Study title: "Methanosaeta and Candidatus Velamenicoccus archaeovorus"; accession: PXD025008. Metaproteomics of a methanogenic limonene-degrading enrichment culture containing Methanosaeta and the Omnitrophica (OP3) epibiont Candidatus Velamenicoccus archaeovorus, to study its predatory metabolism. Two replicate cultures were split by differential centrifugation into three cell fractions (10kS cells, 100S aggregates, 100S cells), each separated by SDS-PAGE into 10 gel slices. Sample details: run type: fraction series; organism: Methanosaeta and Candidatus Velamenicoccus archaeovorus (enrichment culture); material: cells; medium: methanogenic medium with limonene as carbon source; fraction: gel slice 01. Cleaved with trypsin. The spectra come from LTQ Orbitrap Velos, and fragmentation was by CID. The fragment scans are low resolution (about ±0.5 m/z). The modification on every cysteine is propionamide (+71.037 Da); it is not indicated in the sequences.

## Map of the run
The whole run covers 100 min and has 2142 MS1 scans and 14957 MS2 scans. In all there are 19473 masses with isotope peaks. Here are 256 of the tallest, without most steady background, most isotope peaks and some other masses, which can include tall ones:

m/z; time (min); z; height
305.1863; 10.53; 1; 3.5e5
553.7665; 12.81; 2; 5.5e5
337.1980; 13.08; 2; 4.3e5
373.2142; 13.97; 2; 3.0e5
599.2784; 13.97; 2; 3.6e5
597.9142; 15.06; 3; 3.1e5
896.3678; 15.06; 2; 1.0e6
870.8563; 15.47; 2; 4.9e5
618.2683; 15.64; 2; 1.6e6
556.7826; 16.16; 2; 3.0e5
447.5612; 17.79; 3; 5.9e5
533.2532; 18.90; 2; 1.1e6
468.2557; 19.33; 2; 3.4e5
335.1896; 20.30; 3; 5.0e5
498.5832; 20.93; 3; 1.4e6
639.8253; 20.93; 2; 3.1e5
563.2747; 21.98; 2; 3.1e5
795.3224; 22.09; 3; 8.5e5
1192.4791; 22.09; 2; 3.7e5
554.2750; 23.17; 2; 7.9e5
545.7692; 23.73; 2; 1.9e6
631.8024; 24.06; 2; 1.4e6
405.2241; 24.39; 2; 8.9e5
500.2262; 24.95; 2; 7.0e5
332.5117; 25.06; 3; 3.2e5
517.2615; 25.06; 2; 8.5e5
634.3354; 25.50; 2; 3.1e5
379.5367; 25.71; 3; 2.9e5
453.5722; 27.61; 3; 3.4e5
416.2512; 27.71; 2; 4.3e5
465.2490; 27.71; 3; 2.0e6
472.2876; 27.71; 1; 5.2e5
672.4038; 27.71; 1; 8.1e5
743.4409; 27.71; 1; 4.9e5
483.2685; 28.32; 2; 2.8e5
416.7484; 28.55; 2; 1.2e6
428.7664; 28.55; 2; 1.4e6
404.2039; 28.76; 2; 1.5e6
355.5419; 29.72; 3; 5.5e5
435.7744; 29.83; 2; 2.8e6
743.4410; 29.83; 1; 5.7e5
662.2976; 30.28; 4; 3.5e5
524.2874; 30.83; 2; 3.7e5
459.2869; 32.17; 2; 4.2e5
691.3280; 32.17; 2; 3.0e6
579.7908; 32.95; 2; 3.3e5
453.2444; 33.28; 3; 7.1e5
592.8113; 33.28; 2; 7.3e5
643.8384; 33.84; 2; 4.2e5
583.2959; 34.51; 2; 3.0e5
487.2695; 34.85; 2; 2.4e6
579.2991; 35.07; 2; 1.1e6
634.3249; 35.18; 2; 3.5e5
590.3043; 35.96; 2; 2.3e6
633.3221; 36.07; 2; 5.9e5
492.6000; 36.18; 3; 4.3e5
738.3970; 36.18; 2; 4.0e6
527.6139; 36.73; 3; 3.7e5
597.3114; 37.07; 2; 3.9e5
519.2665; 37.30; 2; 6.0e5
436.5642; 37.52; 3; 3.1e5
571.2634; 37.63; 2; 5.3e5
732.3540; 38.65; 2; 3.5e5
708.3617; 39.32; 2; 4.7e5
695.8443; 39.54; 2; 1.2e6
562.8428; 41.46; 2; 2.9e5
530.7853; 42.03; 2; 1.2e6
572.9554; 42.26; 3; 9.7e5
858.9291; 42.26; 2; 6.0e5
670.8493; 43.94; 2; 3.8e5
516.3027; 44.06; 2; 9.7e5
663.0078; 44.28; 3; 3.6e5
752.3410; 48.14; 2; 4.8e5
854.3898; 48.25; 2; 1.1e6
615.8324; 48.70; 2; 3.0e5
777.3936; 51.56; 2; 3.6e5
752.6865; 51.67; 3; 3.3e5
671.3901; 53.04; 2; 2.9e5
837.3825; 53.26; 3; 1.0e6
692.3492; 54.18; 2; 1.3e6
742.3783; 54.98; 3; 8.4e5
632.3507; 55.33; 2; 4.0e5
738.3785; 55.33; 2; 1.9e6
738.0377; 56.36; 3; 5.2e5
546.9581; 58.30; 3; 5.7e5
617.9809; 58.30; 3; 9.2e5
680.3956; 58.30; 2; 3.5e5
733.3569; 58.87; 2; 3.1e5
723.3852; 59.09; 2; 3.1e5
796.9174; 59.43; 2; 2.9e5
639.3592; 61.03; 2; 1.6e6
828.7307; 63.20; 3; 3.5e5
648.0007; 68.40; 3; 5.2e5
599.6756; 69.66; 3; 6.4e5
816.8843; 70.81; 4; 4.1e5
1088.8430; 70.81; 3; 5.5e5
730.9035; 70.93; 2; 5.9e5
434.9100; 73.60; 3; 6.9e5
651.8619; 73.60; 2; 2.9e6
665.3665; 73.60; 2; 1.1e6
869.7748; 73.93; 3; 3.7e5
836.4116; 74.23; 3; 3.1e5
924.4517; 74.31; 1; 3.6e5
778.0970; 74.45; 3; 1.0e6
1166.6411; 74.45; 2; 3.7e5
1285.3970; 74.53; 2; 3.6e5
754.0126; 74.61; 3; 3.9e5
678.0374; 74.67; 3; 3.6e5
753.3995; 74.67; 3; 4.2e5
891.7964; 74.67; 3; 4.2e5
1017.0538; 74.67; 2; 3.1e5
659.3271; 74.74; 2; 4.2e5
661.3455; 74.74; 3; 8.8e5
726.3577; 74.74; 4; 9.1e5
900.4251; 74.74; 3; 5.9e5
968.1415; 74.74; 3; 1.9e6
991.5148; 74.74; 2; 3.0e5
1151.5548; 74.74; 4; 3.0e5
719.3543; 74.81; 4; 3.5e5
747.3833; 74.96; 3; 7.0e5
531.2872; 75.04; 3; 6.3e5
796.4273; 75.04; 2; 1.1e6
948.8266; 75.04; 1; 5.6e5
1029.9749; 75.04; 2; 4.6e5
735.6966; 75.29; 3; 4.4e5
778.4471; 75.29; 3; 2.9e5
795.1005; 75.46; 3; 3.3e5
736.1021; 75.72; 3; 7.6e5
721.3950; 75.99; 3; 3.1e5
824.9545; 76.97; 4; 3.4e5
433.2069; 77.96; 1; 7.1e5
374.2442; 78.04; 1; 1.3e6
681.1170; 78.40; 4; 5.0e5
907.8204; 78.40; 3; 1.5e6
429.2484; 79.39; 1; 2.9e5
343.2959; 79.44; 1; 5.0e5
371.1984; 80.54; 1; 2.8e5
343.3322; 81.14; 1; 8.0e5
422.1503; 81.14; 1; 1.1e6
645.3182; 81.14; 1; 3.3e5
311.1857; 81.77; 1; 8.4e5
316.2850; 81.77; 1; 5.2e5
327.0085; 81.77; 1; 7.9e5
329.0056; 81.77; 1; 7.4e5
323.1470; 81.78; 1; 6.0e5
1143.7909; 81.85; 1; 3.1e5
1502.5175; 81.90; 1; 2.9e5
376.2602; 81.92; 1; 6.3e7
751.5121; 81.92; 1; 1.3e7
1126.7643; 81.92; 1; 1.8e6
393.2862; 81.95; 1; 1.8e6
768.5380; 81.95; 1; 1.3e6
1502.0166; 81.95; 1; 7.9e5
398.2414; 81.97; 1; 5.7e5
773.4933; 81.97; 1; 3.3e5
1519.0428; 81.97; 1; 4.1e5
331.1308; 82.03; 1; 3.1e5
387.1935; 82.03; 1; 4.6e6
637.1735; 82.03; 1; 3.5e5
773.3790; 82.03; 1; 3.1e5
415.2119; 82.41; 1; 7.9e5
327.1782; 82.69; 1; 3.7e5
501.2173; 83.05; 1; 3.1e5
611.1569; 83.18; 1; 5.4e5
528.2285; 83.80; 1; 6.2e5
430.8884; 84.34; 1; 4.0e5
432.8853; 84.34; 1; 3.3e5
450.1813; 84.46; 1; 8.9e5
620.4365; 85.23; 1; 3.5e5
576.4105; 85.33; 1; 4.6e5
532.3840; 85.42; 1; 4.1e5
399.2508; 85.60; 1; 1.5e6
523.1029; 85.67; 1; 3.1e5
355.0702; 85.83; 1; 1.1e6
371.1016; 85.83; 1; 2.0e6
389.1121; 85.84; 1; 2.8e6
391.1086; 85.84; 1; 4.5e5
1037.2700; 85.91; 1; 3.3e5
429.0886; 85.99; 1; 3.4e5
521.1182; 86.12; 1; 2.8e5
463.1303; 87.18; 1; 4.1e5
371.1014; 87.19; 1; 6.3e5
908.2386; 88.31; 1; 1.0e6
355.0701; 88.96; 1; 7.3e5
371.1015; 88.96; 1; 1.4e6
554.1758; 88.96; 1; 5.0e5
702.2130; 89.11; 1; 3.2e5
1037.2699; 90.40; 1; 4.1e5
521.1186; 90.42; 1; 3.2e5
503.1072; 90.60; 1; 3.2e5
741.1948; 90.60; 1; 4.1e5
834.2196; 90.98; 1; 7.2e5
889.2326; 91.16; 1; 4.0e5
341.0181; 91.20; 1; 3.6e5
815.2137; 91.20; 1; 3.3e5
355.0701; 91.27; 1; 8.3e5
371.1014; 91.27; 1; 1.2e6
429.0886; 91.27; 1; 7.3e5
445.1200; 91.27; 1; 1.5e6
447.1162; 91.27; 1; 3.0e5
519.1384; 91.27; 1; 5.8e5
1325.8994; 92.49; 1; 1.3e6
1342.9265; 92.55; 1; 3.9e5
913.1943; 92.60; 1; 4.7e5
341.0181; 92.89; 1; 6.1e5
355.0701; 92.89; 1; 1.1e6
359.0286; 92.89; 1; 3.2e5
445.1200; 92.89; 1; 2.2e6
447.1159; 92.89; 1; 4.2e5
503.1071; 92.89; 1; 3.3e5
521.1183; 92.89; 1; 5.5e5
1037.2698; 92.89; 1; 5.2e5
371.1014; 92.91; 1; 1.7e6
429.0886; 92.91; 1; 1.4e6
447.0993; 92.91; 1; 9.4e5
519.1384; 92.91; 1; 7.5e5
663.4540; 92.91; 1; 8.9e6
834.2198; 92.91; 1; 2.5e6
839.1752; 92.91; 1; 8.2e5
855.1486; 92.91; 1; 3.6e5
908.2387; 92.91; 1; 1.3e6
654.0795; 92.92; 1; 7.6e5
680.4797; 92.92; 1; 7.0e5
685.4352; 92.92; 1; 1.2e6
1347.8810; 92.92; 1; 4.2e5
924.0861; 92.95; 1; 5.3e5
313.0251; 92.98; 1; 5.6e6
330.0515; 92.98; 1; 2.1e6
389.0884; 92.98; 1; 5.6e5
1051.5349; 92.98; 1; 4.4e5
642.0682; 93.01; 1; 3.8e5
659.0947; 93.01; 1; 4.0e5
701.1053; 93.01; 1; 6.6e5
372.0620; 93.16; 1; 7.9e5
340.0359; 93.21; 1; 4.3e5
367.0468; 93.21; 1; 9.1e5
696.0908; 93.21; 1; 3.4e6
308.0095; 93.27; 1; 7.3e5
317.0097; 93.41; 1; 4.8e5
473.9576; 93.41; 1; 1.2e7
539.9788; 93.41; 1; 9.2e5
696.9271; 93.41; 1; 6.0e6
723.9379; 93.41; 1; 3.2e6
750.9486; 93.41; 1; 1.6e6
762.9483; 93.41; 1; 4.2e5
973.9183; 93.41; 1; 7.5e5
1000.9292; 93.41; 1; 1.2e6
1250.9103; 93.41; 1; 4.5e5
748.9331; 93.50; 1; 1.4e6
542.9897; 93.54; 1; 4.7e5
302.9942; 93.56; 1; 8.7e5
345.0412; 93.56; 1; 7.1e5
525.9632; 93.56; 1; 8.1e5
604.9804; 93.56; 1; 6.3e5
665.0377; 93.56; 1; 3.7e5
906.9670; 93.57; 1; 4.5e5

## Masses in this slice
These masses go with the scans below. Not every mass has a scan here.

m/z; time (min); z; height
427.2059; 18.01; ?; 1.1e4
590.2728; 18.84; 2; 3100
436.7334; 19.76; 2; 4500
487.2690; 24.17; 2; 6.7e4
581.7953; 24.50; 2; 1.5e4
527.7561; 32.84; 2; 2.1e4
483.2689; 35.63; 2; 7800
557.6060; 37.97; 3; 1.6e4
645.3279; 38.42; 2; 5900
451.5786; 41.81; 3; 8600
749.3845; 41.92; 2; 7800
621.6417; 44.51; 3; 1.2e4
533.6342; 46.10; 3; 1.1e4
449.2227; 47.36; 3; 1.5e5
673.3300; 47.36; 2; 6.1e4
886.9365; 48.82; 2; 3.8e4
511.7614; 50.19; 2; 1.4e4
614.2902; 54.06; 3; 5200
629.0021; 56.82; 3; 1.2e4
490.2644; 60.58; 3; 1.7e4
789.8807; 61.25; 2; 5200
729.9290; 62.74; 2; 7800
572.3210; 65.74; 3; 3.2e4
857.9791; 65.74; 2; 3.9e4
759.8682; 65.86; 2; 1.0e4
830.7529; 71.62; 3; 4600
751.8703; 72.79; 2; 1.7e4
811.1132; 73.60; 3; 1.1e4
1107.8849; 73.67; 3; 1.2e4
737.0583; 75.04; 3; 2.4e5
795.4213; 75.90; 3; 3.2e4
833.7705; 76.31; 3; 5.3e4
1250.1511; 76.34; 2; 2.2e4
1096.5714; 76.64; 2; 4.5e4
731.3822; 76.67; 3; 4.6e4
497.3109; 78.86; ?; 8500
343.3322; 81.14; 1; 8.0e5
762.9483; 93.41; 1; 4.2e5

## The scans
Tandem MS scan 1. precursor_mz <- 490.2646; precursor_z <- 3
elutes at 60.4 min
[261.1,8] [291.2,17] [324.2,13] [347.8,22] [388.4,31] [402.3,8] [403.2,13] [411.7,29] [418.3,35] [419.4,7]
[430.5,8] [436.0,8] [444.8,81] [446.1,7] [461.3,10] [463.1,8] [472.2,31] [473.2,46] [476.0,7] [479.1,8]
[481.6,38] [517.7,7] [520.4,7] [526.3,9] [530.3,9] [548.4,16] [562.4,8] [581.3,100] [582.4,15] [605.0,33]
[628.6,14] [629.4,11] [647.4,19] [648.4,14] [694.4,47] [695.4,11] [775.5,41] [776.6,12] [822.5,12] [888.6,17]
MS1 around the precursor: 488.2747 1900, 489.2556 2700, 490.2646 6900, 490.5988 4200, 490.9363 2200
Candidate peptides:
#1 IFSSIVQLYDQR	near certain
Fragment matches: y3+ 418.3 | y4+ 581.3 | y4++ 291.2 | y5+ 694.4 | y5++ 347.8 | y6+ 822.5 | y6++ 411.7 | y7++ 461.3 | y10++ 605.0 | b2+ 261.1 | b5+ 548.4 | b6+ 647.4 | b6++ 324.2 | b7+ 775.5 | b7++ 388.4 | b8+ 888.6 | b8++ 444.8 | b9++ 526.3 | b5-H2O+ 530.3 | b8-H2O++ 436.0 | a5+ 520.4 | y3+ isotope 419.4 | y4+ isotope 582.4 | y5+ isotope 695.4 | b7+ isotope 776.6

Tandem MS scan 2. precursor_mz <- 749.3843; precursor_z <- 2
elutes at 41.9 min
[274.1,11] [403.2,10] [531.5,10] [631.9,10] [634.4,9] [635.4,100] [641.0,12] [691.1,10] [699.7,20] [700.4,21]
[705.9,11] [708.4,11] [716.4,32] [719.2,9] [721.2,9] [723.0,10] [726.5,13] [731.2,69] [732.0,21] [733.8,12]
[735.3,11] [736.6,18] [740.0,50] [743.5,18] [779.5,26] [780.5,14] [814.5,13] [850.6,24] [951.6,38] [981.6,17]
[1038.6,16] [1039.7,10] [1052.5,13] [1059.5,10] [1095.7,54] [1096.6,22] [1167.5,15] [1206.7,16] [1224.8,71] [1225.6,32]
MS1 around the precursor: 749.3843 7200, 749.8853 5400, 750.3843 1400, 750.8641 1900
Candidate peptides:
#1 VCEGSTATFTVLAK	near certain
Fragment matches: y5+ 531.5 | y7+ 779.5 | y8+ 850.6 | y9+ 951.6 | y10+ 1038.6 | y11+ 1095.7 | y12+ 1224.8 | b2+ 274.1 | b3+ 403.2 | b7+ 719.2 | b11+ 1167.5 | y12-H2O+ 1206.7 | parent-H2O++ 740.0 | y7+ isotope 780.5 | y10+ isotope 1039.7 | y11+ isotope 1096.6 | y12+ isotope 1225.6

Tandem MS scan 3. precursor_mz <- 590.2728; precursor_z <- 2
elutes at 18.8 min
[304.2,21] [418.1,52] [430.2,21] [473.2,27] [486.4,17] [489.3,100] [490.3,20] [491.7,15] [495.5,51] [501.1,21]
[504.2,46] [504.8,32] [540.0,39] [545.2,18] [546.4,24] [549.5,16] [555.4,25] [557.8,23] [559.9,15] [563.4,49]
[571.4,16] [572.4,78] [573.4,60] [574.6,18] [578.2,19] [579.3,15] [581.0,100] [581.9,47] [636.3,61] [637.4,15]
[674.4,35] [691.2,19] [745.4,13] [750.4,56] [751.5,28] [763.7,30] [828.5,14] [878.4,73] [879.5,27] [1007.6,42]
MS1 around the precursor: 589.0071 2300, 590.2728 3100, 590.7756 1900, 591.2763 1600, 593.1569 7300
Candidate peptides:
#1 TAEQNFANER	near certain
Fragment matches: y2+ 304.2 | y3+ 418.1 | y4+ 489.3 | y5+ 636.3 | y6+ 750.4 | y7+ 878.4 | y8+ 1007.6 | y8++ 504.2 | y9++ 540.0 | b4+ 430.2 | b6+ 691.2 | b6-NH3+ 674.4 | parent-H2O++ 581.0 | y4+ isotope 490.3 | y5+ isotope 637.4 | y6+ isotope 751.5 | y7+ isotope 879.5

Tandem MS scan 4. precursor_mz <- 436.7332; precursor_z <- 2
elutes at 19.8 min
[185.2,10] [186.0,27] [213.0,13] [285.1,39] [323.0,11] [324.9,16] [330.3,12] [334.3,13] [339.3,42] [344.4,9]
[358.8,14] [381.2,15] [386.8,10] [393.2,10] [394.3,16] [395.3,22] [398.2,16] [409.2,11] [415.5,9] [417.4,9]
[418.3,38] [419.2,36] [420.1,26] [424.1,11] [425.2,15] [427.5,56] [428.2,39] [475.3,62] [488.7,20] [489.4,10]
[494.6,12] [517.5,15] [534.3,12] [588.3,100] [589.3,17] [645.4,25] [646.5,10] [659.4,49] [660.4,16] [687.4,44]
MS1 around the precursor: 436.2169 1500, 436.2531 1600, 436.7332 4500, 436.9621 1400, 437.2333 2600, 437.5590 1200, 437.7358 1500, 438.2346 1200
Candidate peptides:
#1 ANVLDNAR	very likely
Fragment matches: y4+ 475.3 | y5+ 588.3 | y6+ 687.4 | y6++ 344.4 | b2+ 186.0 | b3+ 285.1 | b4+ 398.2 | b4-NH3+ 381.2 | parent-H2O++ 427.5 | y5+ isotope 589.3

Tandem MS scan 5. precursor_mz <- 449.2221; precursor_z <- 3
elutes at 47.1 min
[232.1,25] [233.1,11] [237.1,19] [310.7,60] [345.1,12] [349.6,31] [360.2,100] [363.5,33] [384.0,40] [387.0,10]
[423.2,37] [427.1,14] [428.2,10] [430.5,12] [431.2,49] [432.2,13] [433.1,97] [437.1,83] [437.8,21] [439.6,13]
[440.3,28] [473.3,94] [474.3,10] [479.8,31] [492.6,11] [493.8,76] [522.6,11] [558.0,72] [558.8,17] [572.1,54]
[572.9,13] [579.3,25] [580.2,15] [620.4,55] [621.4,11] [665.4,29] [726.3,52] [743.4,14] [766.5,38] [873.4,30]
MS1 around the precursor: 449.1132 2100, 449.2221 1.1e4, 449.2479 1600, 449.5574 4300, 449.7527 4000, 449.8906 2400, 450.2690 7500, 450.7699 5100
Candidate peptides:
#1 DKDGYFFIQGR	near certain
Fragment matches: y2+ 232.1 | y3+ 360.2 | y4+ 473.3 | y5+ 620.4 | y5++ 310.7 | b5+ 579.3 | b6+ 726.3 | b6++ 363.5 | b7+ 873.4 | b7++ 437.1 | b8++ 493.8 | b9++ 558.0 | y4+ isotope 474.3 | y5+ isotope 621.4

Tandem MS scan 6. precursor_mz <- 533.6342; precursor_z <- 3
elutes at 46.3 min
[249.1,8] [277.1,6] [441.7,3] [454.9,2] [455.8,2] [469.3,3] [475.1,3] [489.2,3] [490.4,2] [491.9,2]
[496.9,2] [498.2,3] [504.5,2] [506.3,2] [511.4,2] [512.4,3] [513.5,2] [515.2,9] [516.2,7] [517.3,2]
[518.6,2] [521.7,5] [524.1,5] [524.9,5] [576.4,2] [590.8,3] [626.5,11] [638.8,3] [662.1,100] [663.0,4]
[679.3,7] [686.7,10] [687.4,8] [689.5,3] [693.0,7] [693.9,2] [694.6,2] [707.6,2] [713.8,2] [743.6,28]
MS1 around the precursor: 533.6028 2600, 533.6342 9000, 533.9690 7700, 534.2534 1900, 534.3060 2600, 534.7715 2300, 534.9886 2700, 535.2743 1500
Candidate peptides:
#1 IYAAVVHGVLSGDAVK	near certain
Fragment matches: y5+ 489.2 | y7+ 689.5 | y10++ 491.9 | y12++ 590.8 | y13++ 626.5 | y14++ 662.1 | y15++ 743.6 | b2+ 277.1 | b9++ 455.8 | b10++ 512.4 | a2+ 249.1

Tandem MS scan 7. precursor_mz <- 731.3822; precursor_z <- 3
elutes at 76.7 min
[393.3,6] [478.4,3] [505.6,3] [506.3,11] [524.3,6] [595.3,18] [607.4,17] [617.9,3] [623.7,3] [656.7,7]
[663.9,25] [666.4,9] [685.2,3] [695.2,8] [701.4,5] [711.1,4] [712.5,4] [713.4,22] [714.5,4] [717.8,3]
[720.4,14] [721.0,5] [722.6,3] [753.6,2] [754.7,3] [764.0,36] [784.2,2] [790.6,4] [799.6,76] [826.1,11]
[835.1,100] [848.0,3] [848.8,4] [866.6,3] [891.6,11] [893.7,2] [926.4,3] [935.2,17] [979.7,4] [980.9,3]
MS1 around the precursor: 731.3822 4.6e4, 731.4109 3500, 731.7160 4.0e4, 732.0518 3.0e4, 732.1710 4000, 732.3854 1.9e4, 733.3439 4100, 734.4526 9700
Candidate peptides:
#1 (-17.03)-QLVSLAASLIPFLEHDDANR	very likely
Fragment matches: y10++ 607.4 | y11++ 663.9 | y12++ 720.4 | y13++ 764.0 | y14++ 799.6 | y15++ 835.1 | y16++ 891.6 | y17++ 935.2 | b5+ 524.3 | b6+ 595.3 | b7+ 666.4 | b8+ 753.6 | b9+ 866.6 | b10+ 979.7 | y15-H2O++ 826.1 | b4-H2O+ 393.3 | b5-H2O+ 506.3

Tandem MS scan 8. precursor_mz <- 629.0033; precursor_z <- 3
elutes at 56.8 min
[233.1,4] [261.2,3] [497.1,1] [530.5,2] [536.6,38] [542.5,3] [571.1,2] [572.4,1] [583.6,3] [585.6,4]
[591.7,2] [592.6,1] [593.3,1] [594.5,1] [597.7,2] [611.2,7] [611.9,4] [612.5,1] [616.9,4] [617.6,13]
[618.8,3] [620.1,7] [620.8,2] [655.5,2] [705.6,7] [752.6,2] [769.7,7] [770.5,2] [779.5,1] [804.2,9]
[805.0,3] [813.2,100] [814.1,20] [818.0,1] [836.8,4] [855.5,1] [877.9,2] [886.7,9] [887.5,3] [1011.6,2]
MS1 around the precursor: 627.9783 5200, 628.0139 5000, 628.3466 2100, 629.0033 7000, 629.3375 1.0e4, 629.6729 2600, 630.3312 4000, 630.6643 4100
Candidate peptides:
#1 LFSQTDSLFLKEEISK	very likely
Fragment matches: y14++ 813.2 | y14+++ 542.5 | y15++ 886.7 | b2+ 261.2 | y14-H2O++ 804.2 | y14-H2O+++ 536.6 | a2+ 233.1

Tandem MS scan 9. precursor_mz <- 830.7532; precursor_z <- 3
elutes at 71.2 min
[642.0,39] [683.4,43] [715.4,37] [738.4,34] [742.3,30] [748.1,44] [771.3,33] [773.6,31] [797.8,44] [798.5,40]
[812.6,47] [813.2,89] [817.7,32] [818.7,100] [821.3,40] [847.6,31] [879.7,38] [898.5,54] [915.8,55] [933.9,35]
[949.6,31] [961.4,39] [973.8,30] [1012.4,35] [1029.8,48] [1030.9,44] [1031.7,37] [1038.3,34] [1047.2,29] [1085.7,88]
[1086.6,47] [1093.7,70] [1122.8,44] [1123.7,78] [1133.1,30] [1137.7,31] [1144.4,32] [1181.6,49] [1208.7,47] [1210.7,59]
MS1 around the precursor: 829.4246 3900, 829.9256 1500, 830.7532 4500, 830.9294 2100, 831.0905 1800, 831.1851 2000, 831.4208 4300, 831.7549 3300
Candidate peptides:
#1 LIGLEVINVEGATGYYDTNYTGK	very likely
Fragment matches: y6+ 683.4 | y7+ 798.5 | y8+ 961.4 | y10+ 1181.6 | y11++ 642.0 | b11+ 1137.7 | b12+ 1208.7 | b20++ 1093.7 | b21++ 1144.4 | y18-H2O++ 973.8

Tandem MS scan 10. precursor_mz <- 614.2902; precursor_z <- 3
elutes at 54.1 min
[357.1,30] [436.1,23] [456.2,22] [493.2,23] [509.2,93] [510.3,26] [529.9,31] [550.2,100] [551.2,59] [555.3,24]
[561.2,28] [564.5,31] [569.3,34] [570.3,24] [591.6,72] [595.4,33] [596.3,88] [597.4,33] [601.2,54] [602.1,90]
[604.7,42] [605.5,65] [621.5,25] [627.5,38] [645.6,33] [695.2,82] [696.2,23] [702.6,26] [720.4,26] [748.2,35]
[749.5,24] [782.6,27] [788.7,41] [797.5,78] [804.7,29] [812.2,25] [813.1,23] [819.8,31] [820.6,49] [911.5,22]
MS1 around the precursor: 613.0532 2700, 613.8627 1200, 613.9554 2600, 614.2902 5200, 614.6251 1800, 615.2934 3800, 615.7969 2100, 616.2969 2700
Candidate peptides:
#1 FVVTATYFSEGEGNYR at M+1	likely
Fragment matches: y4+ 509.2 | y8+ 911.5 | y9++ 529.9 | y13++ 748.2 | y14++ 797.5 | b7+ 782.6 | b11++ 602.1 | b10-H2O++ 564.5 | y8++ or b8-H2O++ 456.2 | y6+ or b13++ 695.2 | y4+ isotope 510.3

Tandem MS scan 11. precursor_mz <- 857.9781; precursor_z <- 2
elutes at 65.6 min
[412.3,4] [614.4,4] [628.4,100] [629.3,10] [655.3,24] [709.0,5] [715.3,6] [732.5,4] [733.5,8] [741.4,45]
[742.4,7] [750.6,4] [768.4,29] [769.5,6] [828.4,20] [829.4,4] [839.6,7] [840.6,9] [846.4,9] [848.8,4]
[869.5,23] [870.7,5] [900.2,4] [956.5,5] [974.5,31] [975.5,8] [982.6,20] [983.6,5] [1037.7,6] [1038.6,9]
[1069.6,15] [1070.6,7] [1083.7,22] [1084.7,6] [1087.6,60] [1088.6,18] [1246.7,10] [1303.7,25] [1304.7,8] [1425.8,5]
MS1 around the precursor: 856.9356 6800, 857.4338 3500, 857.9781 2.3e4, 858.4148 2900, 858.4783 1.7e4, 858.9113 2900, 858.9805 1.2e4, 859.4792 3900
Candidate peptides:
#1 GVAALGYTLQLPLQDR	near certain
Fragment matches: y5+ 628.4 | y6+ 741.4 | y7+ 869.5 | y8+ 982.6 | y9+ 1083.7 | y10+ 1246.7 | y11+ 1303.7 | y12++ 709.0 | b5+ 412.3 | b8+ 733.5 | b9+ 846.4 | b10+ 974.5 | b11+ 1087.6 | b14+ 1425.8 | b7-H2O+ 614.4 | b8-H2O+ 715.3 | b9-H2O+ 828.4 | b10-H2O+ 956.5 | b11-H2O+ 1069.6 | y5+ isotope 629.3 | y6+ isotope 742.4 | y7+ isotope 870.7 | b10+ isotope 975.5 | y8+ isotope 983.6 | y9+ isotope 1084.7 | b11+ isotope 1088.6 | y11+ isotope 1304.7

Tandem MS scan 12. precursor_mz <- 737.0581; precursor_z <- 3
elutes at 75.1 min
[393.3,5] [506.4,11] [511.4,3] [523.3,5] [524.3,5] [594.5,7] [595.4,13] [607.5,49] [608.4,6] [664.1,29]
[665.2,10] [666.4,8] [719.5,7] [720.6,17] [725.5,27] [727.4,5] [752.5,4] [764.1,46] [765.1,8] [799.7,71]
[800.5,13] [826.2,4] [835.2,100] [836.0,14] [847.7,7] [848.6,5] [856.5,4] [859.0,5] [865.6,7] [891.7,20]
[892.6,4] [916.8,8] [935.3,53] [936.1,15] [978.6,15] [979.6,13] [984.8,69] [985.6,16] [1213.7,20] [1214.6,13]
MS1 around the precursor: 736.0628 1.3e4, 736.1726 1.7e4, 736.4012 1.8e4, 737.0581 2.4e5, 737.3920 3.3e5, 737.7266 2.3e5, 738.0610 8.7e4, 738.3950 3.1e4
Relative to scan 7, the neutral mass is about 17.03 Da heavier. The peaks in common include that scan's y10++, y11++, y12++, y13++, y14++, y15++, y16++ and y17++.
Candidate peptides:
#1 QLVSLAASLIPFLEHDDANR	near certain
Fragment matches: y6+ 727.4 | y7+ 856.5 | y10+ 1213.7 | y10++ 607.5 | y11++ 664.1 | y12++ 720.6 | y13++ 764.1 | y14++ 799.7 | y15++ 835.2 | y16++ 891.7 | y17++ 935.3 | y18++ 984.8 | b5-H2O+ 523.3 | b5-NH3+ 524.3 | b6-NH3+ 595.4 | b8-H2O+ 752.5 | b9-H2O+ 865.6 | b10-H2O+ 978.6 | b16-H2O++ 859.0 | y10+ isotope 1214.6

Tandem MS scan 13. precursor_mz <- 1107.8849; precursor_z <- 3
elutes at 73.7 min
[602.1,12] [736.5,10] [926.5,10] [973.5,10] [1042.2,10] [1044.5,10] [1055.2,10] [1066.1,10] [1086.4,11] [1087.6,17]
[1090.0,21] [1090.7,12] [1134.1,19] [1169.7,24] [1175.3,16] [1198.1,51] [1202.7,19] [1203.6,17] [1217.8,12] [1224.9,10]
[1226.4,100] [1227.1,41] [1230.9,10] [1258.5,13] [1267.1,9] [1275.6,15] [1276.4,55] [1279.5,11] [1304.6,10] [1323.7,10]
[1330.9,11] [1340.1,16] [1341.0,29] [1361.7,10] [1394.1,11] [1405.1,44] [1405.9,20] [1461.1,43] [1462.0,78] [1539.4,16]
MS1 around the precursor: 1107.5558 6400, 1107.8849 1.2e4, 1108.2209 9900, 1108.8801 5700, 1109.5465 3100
Candidate peptides:
#1 NEGVLEEVGGASYLTALTNTVPTAANVSHYSR at M+1	toss-up
#2 NEGVLEEVGGASYLTALTNTVPTAAN(+0.98)VSHYSR	long shot
#3 NEGVLEEVGGASYLTALTN(+0.98)TVPTAANVSHYSR	long shot
Fragment matches (first sequence): y11+ 1202.7 | y11++ 602.1 | y20++ 1090.0 | y23++ 1198.1 | y24++ 1226.4 | y25++ 1275.6 | y26++ 1340.1 | y27++ 1405.1 | y28++ 1461.1 | y30++ 1539.4 | y11+ isotope 1203.6

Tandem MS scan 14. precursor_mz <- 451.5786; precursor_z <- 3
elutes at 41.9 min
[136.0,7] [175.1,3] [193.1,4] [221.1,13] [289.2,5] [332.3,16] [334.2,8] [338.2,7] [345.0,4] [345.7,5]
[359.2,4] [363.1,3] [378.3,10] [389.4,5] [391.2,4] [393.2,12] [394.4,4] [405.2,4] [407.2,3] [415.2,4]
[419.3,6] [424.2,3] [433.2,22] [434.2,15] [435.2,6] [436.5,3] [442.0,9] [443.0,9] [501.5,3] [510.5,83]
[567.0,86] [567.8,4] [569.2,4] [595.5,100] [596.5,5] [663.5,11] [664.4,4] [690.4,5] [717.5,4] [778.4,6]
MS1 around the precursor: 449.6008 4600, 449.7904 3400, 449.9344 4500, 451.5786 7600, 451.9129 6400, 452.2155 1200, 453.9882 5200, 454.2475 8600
Candidate peptides:
#1 YGLIKDPDLYR	near certain
Fragment matches: y1+ 175.1 | y2+ 338.2 | y5+ 663.5 | y5++ 332.3 | y6+ 778.4 | y8++ 510.5 | y9++ 567.0 | y9+++ 378.3 | y10++ 595.5 | b2+ 221.1 | b3+ 334.2 | b6+ 690.4 | b6++ 345.7 | a2+ 193.1 | a4+ 419.3 | y5+ isotope 664.4

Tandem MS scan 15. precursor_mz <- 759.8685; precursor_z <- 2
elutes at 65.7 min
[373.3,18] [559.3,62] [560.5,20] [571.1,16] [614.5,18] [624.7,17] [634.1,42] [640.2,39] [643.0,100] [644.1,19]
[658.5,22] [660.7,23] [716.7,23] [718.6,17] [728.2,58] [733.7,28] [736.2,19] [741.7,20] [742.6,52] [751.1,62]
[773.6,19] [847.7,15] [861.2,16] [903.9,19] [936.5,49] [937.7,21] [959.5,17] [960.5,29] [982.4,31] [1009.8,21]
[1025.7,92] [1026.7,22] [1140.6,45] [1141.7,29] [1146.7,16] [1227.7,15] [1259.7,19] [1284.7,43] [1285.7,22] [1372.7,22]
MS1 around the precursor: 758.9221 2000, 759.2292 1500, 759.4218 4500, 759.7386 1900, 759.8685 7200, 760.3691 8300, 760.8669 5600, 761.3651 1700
Candidate peptides:
#1 SFGSGM(+15.99)YDVWLLK	near certain
Fragment matches: y3+ 373.3 | y4+ 559.3 | y5+ 658.5 | y6+ 773.6 | y7+ 936.5 | y9+ 1140.6 | y9++ 571.1 | y10+ 1227.7 | y10++ 614.5 | y11+ 1284.7 | y11++ 643.0 | y12++ 716.7 | b9+ 960.5 | b11+ 1259.7 | b12+ 1372.7 | y11-H2O++ 634.1 | parent-H2O++ 751.1 | y4+ isotope 560.5 | y7+ isotope 937.7 | y9+ isotope 1141.7 | y11+ isotope 1285.7

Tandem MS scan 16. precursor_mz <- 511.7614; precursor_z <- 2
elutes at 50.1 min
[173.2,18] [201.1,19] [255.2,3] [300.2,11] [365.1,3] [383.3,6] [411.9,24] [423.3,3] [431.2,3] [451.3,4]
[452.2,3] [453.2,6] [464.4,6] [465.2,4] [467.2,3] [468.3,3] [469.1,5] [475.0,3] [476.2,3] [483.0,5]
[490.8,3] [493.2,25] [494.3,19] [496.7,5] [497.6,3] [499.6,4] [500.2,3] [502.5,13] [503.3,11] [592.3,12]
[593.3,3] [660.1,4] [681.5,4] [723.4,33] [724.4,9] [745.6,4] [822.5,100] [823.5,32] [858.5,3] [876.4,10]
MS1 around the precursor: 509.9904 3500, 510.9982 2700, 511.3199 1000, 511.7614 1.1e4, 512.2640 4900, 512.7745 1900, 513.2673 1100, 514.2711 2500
Candidate peptides:
#1 SIVMQWMK	near certain
Fragment matches: y3+ 464.4 | y4+ 592.3 | y5+ 723.4 | y6+ 822.5 | y6++ 411.9 | b2+ 201.1 | b3+ 300.2 | b4+ 431.2 | b7+ 876.4 | b7-H2O+ 858.5 | a2+ 173.2 | parent-H2O++ 502.5 | y4+ isotope 593.3 | y5+ isotope 724.4 | y6+ isotope 823.5

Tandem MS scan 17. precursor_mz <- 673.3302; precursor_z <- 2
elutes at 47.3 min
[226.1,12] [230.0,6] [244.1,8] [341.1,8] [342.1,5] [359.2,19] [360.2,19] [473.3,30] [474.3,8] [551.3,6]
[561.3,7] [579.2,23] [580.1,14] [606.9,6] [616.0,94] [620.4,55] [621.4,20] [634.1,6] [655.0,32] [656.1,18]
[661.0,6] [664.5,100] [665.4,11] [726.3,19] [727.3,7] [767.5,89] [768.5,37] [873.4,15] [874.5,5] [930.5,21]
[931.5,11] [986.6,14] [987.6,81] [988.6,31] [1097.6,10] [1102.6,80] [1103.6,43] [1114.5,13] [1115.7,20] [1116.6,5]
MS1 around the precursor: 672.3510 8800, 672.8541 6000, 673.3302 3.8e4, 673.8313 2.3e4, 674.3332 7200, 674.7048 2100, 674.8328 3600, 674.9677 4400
Same neutral mass as scan 5, at another charge and at about the same time. Shared peaks include scan 5's b5+, b6+, b7+, y3+, y4+ and y5+.
Candidate peptides:
#1 DKDGYFFIQGR	near certain
Fragment matches: y3+ 360.2 | y4+ 473.3 | y5+ 620.4 | y6+ 767.5 | y7+ 930.5 | y8+ 987.6 | y9+ 1102.6 | y10++ 616.0 | b2+ 244.1 | b3+ 359.2 | b5+ 579.2 | b6+ 726.3 | b7+ 873.4 | b8+ 986.6 | b9+ 1114.5 | y10-H2O++ 606.9 | b2-H2O+ 226.1 | b3-H2O+ 341.1 | b5-H2O+ 561.3 | a5+ 551.3 | parent-H2O++ 664.5 | y4+ isotope 474.3 | y5+ isotope 621.4 | b6+ isotope 727.3 | y6+ isotope 768.5 | b7+ isotope 874.5 | y7+ isotope 931.5 | y8+ isotope 988.6 | y9+ isotope 1103.6

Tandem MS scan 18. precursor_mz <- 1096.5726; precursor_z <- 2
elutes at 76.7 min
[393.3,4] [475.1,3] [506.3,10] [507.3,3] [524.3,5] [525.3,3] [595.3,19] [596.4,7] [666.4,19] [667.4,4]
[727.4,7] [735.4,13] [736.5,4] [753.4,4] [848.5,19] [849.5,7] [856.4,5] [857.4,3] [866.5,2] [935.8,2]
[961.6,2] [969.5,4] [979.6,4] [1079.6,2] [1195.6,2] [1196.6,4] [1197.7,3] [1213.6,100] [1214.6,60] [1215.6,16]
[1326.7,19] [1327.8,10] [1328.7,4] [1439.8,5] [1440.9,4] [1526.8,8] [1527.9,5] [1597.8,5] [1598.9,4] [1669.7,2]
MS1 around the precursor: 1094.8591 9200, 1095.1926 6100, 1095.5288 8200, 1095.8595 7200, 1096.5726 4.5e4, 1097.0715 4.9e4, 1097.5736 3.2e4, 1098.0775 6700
Same neutral mass as scan 7, at another charge and at about the same time. Shared peaks include scan 7's b5+, b6+, b7+, b8+, b9+ and b10+.
Candidate peptides:
#1 (-17.03)-QLVSLAASLIPFLEHDDANR	near certain
Fragment matches: y4+ 475.1 | y6+ 727.4 | y7+ 856.4 | y8+ 969.5 | y10+ 1213.6 | y11+ 1326.7 | y12+ 1439.8 | y13+ 1526.8 | y14+ 1597.8 | b5+ 524.3 | b6+ 595.3 | b7+ 666.4 | b8+ 753.4 | b9+ 866.5 | b10+ 979.6 | y10-H2O+ 1195.6 | y10-NH3+ 1196.6 | b4-H2O+ 393.3 | b5-H2O+ 506.3 | b8-H2O+ 735.4 | b9-H2O+ 848.5 | b10-H2O+ 961.6 | b6+ isotope 596.4 | b7+ isotope 667.4 | y7+ isotope 857.4 | y10-NH3+ isotope 1197.7 | y10+ isotope 1214.6 | y11+ isotope 1327.8 | y12+ isotope 1440.9 | y13+ isotope 1527.9 | y14+ isotope 1598.9

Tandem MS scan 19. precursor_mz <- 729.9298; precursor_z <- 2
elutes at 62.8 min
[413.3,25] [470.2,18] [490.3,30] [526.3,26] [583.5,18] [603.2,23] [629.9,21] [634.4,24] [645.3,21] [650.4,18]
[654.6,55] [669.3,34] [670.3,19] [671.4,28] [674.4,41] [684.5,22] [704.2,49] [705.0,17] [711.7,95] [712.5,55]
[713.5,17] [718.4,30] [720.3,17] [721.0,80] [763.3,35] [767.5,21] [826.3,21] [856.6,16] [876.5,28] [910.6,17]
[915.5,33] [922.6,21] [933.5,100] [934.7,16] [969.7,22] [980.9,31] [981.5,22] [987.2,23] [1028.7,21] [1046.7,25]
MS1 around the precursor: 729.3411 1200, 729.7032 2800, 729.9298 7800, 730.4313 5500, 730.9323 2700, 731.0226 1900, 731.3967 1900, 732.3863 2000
Candidate peptides:
#1 SILVLGTTALDTVR	near certain
Fragment matches: y4+ 490.3 | y6+ 674.4 | y8+ 876.5 | y9+ 933.5 | y10+ 1046.7 | y12++ 629.9 | b4+ 413.3 | b5+ 526.3 | b6+ 583.5 | b7+ 684.5 | b9+ 856.6 | b10+ 969.7 | b8-H2O+ 767.5 | parent-H2O++ 721.0 | y9+ isotope 934.7

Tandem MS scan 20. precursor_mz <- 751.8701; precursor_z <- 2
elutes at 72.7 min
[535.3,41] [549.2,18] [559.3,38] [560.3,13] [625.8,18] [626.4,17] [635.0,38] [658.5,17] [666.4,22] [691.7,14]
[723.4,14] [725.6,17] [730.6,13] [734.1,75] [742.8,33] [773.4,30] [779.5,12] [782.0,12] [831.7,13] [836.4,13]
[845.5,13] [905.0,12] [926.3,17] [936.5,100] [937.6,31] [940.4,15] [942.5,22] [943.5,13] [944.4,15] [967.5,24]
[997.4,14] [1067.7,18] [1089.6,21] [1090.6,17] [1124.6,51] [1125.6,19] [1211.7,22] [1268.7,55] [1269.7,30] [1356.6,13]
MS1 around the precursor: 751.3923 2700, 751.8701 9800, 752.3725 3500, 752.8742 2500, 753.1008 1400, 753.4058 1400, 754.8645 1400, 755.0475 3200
Against scan 15, this peptide measures about 16.00 Da lighter. Shared peaks include scan 15's y4+, y5+, y6+ and y7+. Shifted by that mass: scan 15's b9+ to 944.4, b12+ to 1356.6, y9+ to 1124.6, y10+ to 1211.7, y11+ to 1268.7.
Candidate peptides:
#1 SFGSGMYDVWLLK	near certain
Fragment matches: y4+ 559.3 | y5+ 658.5 | y6+ 773.4 | y7+ 936.5 | y8+ 1067.7 | y9+ 1124.6 | y10+ 1211.7 | y11+ 1268.7 | y11++ 635.0 | b8+ 845.5 | b9+ 944.4 | b12+ 1356.6 | b6-H2O+ 549.2 | b9-H2O+ 926.3 | parent-H2O++ 742.8 | y4+ isotope 560.3 | y7+ isotope 937.6 | y9+ isotope 1125.6 | y11+ isotope 1269.7

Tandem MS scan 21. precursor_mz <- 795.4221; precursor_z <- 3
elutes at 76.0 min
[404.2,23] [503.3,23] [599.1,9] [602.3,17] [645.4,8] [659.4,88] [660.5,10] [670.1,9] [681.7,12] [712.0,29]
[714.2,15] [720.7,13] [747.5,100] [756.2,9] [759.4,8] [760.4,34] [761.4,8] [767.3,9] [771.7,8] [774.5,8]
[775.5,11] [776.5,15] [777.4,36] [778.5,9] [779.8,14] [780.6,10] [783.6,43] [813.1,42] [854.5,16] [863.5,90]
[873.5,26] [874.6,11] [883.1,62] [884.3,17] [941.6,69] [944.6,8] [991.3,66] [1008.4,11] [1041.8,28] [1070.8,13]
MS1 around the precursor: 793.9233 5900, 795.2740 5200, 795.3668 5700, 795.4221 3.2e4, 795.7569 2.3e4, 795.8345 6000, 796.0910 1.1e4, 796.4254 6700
Candidate peptides:
#1 LLDM(+15.99)GVESFFLATALTGVVTQR	very likely
Fragment matches: y3+ 404.2 | y4+ 503.3 | y5+ 602.3 | y6+ 659.4 | y7+ 760.4 | y8+ 873.5 | y9+ 944.6 | b6+ 645.4 | b7+ 774.5 | b9+ 1008.4 | b13++ 720.7 | b15++ 813.1 | b16++ 863.5 | b18++ 941.6 | b19++ 991.3 | b20++ 1041.8 | b13-H2O++ 712.0 | b14-H2O++ 747.5 | b16-H2O++ 854.5 | b17-H2O++ 883.1 | y6+ isotope 660.5 | y7+ isotope 761.4 | y8+ isotope 874.6

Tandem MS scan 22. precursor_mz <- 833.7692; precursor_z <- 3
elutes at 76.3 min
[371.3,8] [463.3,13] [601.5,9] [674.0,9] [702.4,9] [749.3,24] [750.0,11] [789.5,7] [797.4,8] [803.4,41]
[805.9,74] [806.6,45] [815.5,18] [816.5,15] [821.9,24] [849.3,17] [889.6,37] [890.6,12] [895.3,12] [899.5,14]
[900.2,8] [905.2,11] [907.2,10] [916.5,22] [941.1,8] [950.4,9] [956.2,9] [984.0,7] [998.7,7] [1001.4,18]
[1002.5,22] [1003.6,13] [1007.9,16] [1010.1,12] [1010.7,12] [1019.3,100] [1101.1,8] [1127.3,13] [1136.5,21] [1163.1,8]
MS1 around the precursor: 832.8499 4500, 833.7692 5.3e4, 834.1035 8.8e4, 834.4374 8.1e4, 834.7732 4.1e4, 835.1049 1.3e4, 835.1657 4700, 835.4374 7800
Candidate peptides:
#1 DIAYPVMVLPINAWLTTDDPVR	very likely
Fragment matches: y3+ 371.3 | y5+ 601.5 | y6+ 702.4 | y7+ 803.4 | y8+ 916.5 | y13++ 749.3 | y14++ 805.9 | y18++ 1019.3 | y20++ 1136.5 | b4+ 463.3 | b8+ 889.6 | b9+ 1002.5 | b15++ 849.3 | b17++ 950.4 | b18++ 1007.9 | b21++ 1163.1 | y18-H2O++ 1010.1 | y20-H2O++ 1127.3 | b17-H2O++ 941.1 | b18-H2O++ 998.7 | b16++ or y8-NH3+ 899.5 | b8+ isotope 890.6 | b9+ isotope 1003.6

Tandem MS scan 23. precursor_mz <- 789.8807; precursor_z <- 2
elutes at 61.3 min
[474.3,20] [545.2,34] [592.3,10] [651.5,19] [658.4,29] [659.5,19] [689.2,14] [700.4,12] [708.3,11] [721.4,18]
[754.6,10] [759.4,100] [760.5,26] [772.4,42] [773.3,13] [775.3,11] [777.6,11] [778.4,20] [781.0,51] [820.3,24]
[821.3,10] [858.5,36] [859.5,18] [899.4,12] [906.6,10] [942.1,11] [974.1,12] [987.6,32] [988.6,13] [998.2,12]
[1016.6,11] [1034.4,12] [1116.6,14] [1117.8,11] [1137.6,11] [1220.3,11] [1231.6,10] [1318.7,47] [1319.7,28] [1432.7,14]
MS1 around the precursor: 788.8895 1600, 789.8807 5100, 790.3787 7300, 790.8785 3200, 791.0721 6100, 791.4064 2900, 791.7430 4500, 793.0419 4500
Candidate peptides:
#1 MESDEEVTLADLVK	near certain
Fragment matches: y4+ 474.3 | y5+ 545.2 | y6+ 658.4 | y7+ 759.4 | y8+ 858.5 | y9+ 987.6 | y10+ 1116.6 | y11+ 1231.6 | y12+ 1318.7 | b5+ 592.3 | b7+ 820.3 | b9+ 1034.4 | b11+ 1220.3 | b13+ 1432.7 | parent-H2O++ 781.0 | y7+ isotope 760.5 | b7+ isotope 821.3 | y8+ isotope 859.5 | y9+ isotope 988.6 | y10+ isotope 1117.8 | y12+ isotope 1319.7

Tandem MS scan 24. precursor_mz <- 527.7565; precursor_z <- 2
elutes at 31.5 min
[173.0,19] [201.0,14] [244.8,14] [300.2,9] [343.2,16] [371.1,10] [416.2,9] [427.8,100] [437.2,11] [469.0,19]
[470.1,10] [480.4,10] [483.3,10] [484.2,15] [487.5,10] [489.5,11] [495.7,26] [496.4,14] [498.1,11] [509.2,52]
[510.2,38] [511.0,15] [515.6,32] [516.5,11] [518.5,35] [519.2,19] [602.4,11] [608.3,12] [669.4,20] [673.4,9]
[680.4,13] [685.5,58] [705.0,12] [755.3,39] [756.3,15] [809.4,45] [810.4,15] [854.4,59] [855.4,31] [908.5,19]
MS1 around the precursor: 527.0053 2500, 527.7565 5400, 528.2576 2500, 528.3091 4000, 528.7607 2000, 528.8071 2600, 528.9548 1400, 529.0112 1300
Against scan 16, this peptide measures about 31.99 Da heavier. Shared peaks include scan 16's b2+ and b3+. Moved by the same mass, divided by the ion's charge: scan 16's b7+ to 908.5, y5+ to 755.3, y6+ to 854.4, y6++ to 427.8.
Candidate peptides:
#1 SIVM(+15.99)QWM(+15.99)K	near certain
Fragment matches: y3+ 480.4 | y4+ 608.3 | y5+ 755.3 | y6+ 854.4 | y6++ 427.8 | y7++ 484.2 | b2+ 201.0 | b3+ 300.2 | b7+ 908.5 | a2+ 173.0 | parent-H2O++ 518.5 | y5+ isotope 756.3 | y6+ isotope 855.4

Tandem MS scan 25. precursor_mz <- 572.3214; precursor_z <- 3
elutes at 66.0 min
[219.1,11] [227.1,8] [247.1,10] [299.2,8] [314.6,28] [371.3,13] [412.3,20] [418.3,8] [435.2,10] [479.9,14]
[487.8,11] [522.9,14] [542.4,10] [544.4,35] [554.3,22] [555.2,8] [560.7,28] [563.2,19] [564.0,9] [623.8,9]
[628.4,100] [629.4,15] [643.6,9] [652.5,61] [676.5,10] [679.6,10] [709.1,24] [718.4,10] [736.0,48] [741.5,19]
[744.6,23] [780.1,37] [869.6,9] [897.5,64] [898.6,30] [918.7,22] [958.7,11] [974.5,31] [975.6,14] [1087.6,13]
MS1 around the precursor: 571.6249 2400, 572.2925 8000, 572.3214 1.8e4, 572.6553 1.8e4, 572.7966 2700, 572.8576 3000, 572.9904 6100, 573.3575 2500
Same neutral mass as scan 11, at another charge and at about the same time. The peaks in common include that scan's b5+, b10+, b11+, y5+, y6+, y7+ and y12++.
Candidate peptides:
#1 GVAALGYTLQLPLQDR	near certain
Fragment matches: y3+ 418.3 | y5+ 628.4 | y5++ 314.6 | y6+ 741.5 | y6++ 371.3 | y7+ 869.6 | y7++ 435.2 | y9++ 542.4 | y10++ 623.8 | y11++ 652.5 | y12++ 709.1 | y13++ 744.6 | y14++ 780.1 | b4+ 299.2 | b5+ 412.3 | b10+ 974.5 | b10++ 487.8 | b11+ 1087.6 | b11++ 544.4 | y11-H2O++ 643.6 | y5+ isotope 629.4 | b10+ isotope 975.6

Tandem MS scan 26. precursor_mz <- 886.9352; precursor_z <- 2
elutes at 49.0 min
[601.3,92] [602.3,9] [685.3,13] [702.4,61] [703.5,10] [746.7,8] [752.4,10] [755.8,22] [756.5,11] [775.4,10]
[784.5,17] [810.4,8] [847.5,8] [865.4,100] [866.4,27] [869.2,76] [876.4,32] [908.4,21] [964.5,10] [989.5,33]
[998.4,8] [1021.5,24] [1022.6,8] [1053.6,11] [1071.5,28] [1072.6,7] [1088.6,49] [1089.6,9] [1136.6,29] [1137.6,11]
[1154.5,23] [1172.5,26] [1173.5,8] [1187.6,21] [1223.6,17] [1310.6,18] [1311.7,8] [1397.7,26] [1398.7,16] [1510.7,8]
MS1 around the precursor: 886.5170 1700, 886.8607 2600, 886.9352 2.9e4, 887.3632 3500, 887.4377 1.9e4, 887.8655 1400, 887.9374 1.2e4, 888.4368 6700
Candidate peptides:
#1 VYLSSSDGVYTPELDK	near certain
Fragment matches: y5+ 601.3 | y6+ 702.4 | y7+ 865.4 | y8+ 964.5 | y9+ 1021.5 | y10+ 1136.6 | y11+ 1223.6 | y12+ 1310.6 | y13+ 1397.7 | y14+ 1510.7 | b7+ 752.4 | b9+ 908.4 | b10+ 1071.5 | b11+ 1172.5 | b13+ 1398.7 | y6-NH3+ 685.3 | y7-H2O+ 847.5 | b10-H2O+ 1053.6 | b11-H2O+ 1154.5 | y5+ isotope 602.3 | y6+ isotope 703.5 | y7+ isotope 866.4 | y9+ isotope 1022.6 | b10+ isotope 1072.6 | y10+ isotope 1137.6 | b11+ isotope 1173.5 | y12+ isotope 1311.7

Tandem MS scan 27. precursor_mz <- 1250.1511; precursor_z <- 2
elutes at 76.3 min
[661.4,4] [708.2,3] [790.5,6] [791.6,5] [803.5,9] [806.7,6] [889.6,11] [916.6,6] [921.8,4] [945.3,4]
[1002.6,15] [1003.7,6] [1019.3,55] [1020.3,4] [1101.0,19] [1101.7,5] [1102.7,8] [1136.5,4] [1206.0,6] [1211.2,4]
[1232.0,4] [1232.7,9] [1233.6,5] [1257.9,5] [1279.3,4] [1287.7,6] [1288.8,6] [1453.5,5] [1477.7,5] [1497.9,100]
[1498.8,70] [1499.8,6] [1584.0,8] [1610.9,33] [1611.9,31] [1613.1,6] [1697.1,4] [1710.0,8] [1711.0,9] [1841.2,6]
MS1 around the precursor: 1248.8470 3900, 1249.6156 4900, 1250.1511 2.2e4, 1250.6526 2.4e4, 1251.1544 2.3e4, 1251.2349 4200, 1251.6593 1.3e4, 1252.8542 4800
Same neutral mass as scan 22, at another charge and at about the same time. Shared peaks include that scan's b8+, b9+, y7+, y8+ and y18++.
Candidate peptides:
#1 DIAYPVMVLPINAWLTTDDPVR	near certain
Fragment matches: y7+ 803.5 | y8+ 916.6 | y9+ 1102.7 | y11+ 1287.7 | y13+ 1497.9 | y14+ 1610.9 | y15+ 1710.0 | y16+ 1841.2 | y18++ 1019.3 | y19++ 1101.0 | b7+ 790.5 | b8+ 889.6 | b9+ 1002.6 | b14+ 1584.0 | b15+ 1697.1 | b9+ isotope 1003.7 | y11+ isotope 1288.8 | y13+ isotope 1498.8 | y14+ isotope 1611.9 | y15+ isotope 1711.0

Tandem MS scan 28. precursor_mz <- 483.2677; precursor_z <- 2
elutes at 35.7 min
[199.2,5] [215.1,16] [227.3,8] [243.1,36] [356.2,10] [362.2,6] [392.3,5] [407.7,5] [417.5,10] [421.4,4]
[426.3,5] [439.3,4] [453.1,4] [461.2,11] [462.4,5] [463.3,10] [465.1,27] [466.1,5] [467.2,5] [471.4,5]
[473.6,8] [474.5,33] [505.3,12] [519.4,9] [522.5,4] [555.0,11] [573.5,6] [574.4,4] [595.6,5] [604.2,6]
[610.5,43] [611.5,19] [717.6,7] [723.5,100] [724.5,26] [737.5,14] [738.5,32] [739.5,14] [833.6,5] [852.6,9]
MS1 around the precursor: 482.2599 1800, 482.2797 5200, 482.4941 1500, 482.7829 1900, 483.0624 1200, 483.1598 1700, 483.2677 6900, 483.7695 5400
Candidate peptides:
#1 IEIFASSAK	near certain
Fragment matches: y4+ 392.3 | y5+ 463.3 | y6+ 610.5 | y7+ 723.5 | y7++ 362.2 | y8+ 852.6 | b2+ 243.1 | b3+ 356.2 | a2+ 215.1 | parent-H2O++ 474.5 | y6+ isotope 611.5 | y7+ isotope 724.5

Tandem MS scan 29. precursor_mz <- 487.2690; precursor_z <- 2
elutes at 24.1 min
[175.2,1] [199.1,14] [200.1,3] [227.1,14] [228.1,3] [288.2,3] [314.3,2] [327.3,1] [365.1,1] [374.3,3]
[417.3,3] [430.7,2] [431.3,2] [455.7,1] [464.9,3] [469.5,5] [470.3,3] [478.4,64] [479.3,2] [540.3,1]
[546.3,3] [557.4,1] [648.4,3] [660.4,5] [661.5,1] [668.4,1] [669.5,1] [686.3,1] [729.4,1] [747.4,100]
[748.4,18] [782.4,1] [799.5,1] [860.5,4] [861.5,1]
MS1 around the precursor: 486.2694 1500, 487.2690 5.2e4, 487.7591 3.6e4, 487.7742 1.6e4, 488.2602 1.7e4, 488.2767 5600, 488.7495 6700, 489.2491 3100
Candidate peptides:
#1 ILSNEEIR	near certain
Fragment matches: y1+ 175.2 | y2+ 288.2 | y3+ 417.3 | y4+ 546.3 | y5+ 660.4 | y6+ 747.4 | y6++ 374.3 | y7+ 860.5 | b2+ 227.1 | b5+ 557.4 | b7+ 799.5 | a2+ 199.1 | parent-H2O++ 478.4 | y5+ isotope 661.5 | y6+ isotope 748.4 | y7+ isotope 861.5

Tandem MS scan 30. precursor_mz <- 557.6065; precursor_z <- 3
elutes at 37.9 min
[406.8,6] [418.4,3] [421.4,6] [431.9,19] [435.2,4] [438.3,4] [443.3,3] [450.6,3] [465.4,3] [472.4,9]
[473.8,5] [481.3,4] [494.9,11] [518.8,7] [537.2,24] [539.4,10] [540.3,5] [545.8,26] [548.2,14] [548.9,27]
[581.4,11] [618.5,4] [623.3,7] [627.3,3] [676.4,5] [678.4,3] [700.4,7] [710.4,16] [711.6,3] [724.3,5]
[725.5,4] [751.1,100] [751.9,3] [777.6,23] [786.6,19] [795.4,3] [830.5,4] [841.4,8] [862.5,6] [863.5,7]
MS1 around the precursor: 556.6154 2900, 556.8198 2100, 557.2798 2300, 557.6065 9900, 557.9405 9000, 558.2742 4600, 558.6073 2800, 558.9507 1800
Candidate peptides:
#1 VATSRDEAMEYLSAK	near certain
Fragment matches: y4+ 418.4 | y5+ 581.4 | y6+ 710.4 | y7+ 841.4 | y7++ 421.4 | y12++ 700.4 | y13++ 751.1 | y14++ 786.6 | b8+ 830.5 | b9++ 481.3 | b10++ 545.8 | b11++ 627.3 | y14-H2O++ 777.6 | b9-H2O++ 472.4 | y6+ isotope 711.6

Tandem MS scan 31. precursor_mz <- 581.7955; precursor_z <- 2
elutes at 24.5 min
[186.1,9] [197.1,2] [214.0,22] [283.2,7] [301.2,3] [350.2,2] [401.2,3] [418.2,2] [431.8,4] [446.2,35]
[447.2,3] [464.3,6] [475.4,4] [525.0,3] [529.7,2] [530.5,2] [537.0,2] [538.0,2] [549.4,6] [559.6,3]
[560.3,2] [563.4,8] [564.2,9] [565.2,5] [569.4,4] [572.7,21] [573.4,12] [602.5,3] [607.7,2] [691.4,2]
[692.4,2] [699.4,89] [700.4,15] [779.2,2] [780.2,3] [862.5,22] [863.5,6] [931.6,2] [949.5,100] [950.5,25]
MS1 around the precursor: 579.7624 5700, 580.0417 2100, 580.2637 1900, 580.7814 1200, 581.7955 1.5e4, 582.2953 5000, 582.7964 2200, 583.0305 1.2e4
Candidate peptides:
#1 NVSYPVEAQR	near certain
Fragment matches: y5+ 602.5 | y6+ 699.4 | y6++ 350.2 | y7+ 862.5 | y7++ 431.8 | y8+ 949.5 | y8++ 475.4 | y9++ 525.0 | b2+ 214.0 | b3+ 301.2 | b4+ 464.3 | y8-H2O+ 931.6 | b2-NH3+ 197.1 | b3-H2O+ 283.2 | b4-H2O+ 446.2 | a2+ 186.1 | parent-H2O++ 572.7 | y6+ isotope 700.4 | y7+ isotope 863.5 | y8+ isotope 950.5

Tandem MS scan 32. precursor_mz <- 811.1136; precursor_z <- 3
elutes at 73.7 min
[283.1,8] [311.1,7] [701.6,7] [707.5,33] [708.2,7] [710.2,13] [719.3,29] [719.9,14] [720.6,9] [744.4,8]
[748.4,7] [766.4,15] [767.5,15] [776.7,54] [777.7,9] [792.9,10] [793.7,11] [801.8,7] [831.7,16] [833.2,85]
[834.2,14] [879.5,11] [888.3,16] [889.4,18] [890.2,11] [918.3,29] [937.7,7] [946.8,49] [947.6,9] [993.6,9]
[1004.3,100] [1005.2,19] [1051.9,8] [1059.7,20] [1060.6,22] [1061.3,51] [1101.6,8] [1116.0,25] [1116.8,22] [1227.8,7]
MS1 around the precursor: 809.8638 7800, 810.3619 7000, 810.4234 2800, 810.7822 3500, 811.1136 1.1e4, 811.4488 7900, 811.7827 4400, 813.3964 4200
Candidate peptides:
#1 FYIDGGIINPLPTDVLVEAGAKK at M+1	very likely
Fragment matches: y12+ 1227.8 | y14++ 719.3 | y15++ 776.7 | y16++ 833.2 | y17++ 889.4 | y18++ 918.3 | y19++ 946.8 | y20++ 1004.3 | y21++ 1060.6 | y21+++ 707.5 | b2+ 311.1 | b7+ 766.4 | b8+ 879.5 | b9+ 993.6 | y19-H2O++ 937.7 | b7-H2O+ 748.4 | a2+ 283.1

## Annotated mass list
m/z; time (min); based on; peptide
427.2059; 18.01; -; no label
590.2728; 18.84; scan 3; TAEQNFANER
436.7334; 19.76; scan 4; ANVLDNAR
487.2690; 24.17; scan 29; ILSNEEIR
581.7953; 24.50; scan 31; NVSYPVEAQR
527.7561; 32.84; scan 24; SIVM(+15.99)QWM(+15.99)K
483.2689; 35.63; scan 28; IEIFASSAK
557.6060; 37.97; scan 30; VATSRDEAMEYLSAK
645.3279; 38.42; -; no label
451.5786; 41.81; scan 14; YGLIKDPDLYR
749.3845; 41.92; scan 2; VCEGSTATFTVLAK
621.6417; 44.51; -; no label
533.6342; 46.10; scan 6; IYAAVVHGVLSGDAVK
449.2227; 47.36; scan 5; DKDGYFFIQGR
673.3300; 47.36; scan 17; DKDGYFFIQGR
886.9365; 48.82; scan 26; VYLSSSDGVYTPELDK
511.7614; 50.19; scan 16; SIVMQWMK
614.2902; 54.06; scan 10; FVVTATYFSEGEGNYR at M+1 (uncertain)
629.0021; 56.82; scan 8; LFSQTDSLFLKEEISK
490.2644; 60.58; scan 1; IFSSIVQLYDQR
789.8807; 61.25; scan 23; MESDEEVTLADLVK
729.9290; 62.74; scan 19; SILVLGTTALDTVR
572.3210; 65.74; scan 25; GVAALGYTLQLPLQDR
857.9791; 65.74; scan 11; GVAALGYTLQLPLQDR
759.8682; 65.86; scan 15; SFGSGM(+15.99)YDVWLLK
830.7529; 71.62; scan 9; LIGLEVINVEGATGYYDTNYTGK
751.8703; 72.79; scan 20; SFGSGMYDVWLLK
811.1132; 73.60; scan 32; FYIDGGIINPLPTDVLVEAGAKK at M+1
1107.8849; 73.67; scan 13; NEGVLEEVGGASYLTALTNTVPTAANVSHYSR at M+1 (uncertain)
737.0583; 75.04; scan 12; QLVSLAASLIPFLEHDDANR
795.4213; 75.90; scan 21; LLDM(+15.99)GVESFFLATALTGVVTQR
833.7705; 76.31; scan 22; DIAYPVMVLPINAWLTTDDPVR
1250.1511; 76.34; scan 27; DIAYPVMVLPINAWLTTDDPVR
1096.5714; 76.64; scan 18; (-17.03)-QLVSLAASLIPFLEHDDANR
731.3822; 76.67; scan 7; (-17.03)-QLVSLAASLIPFLEHDDANR
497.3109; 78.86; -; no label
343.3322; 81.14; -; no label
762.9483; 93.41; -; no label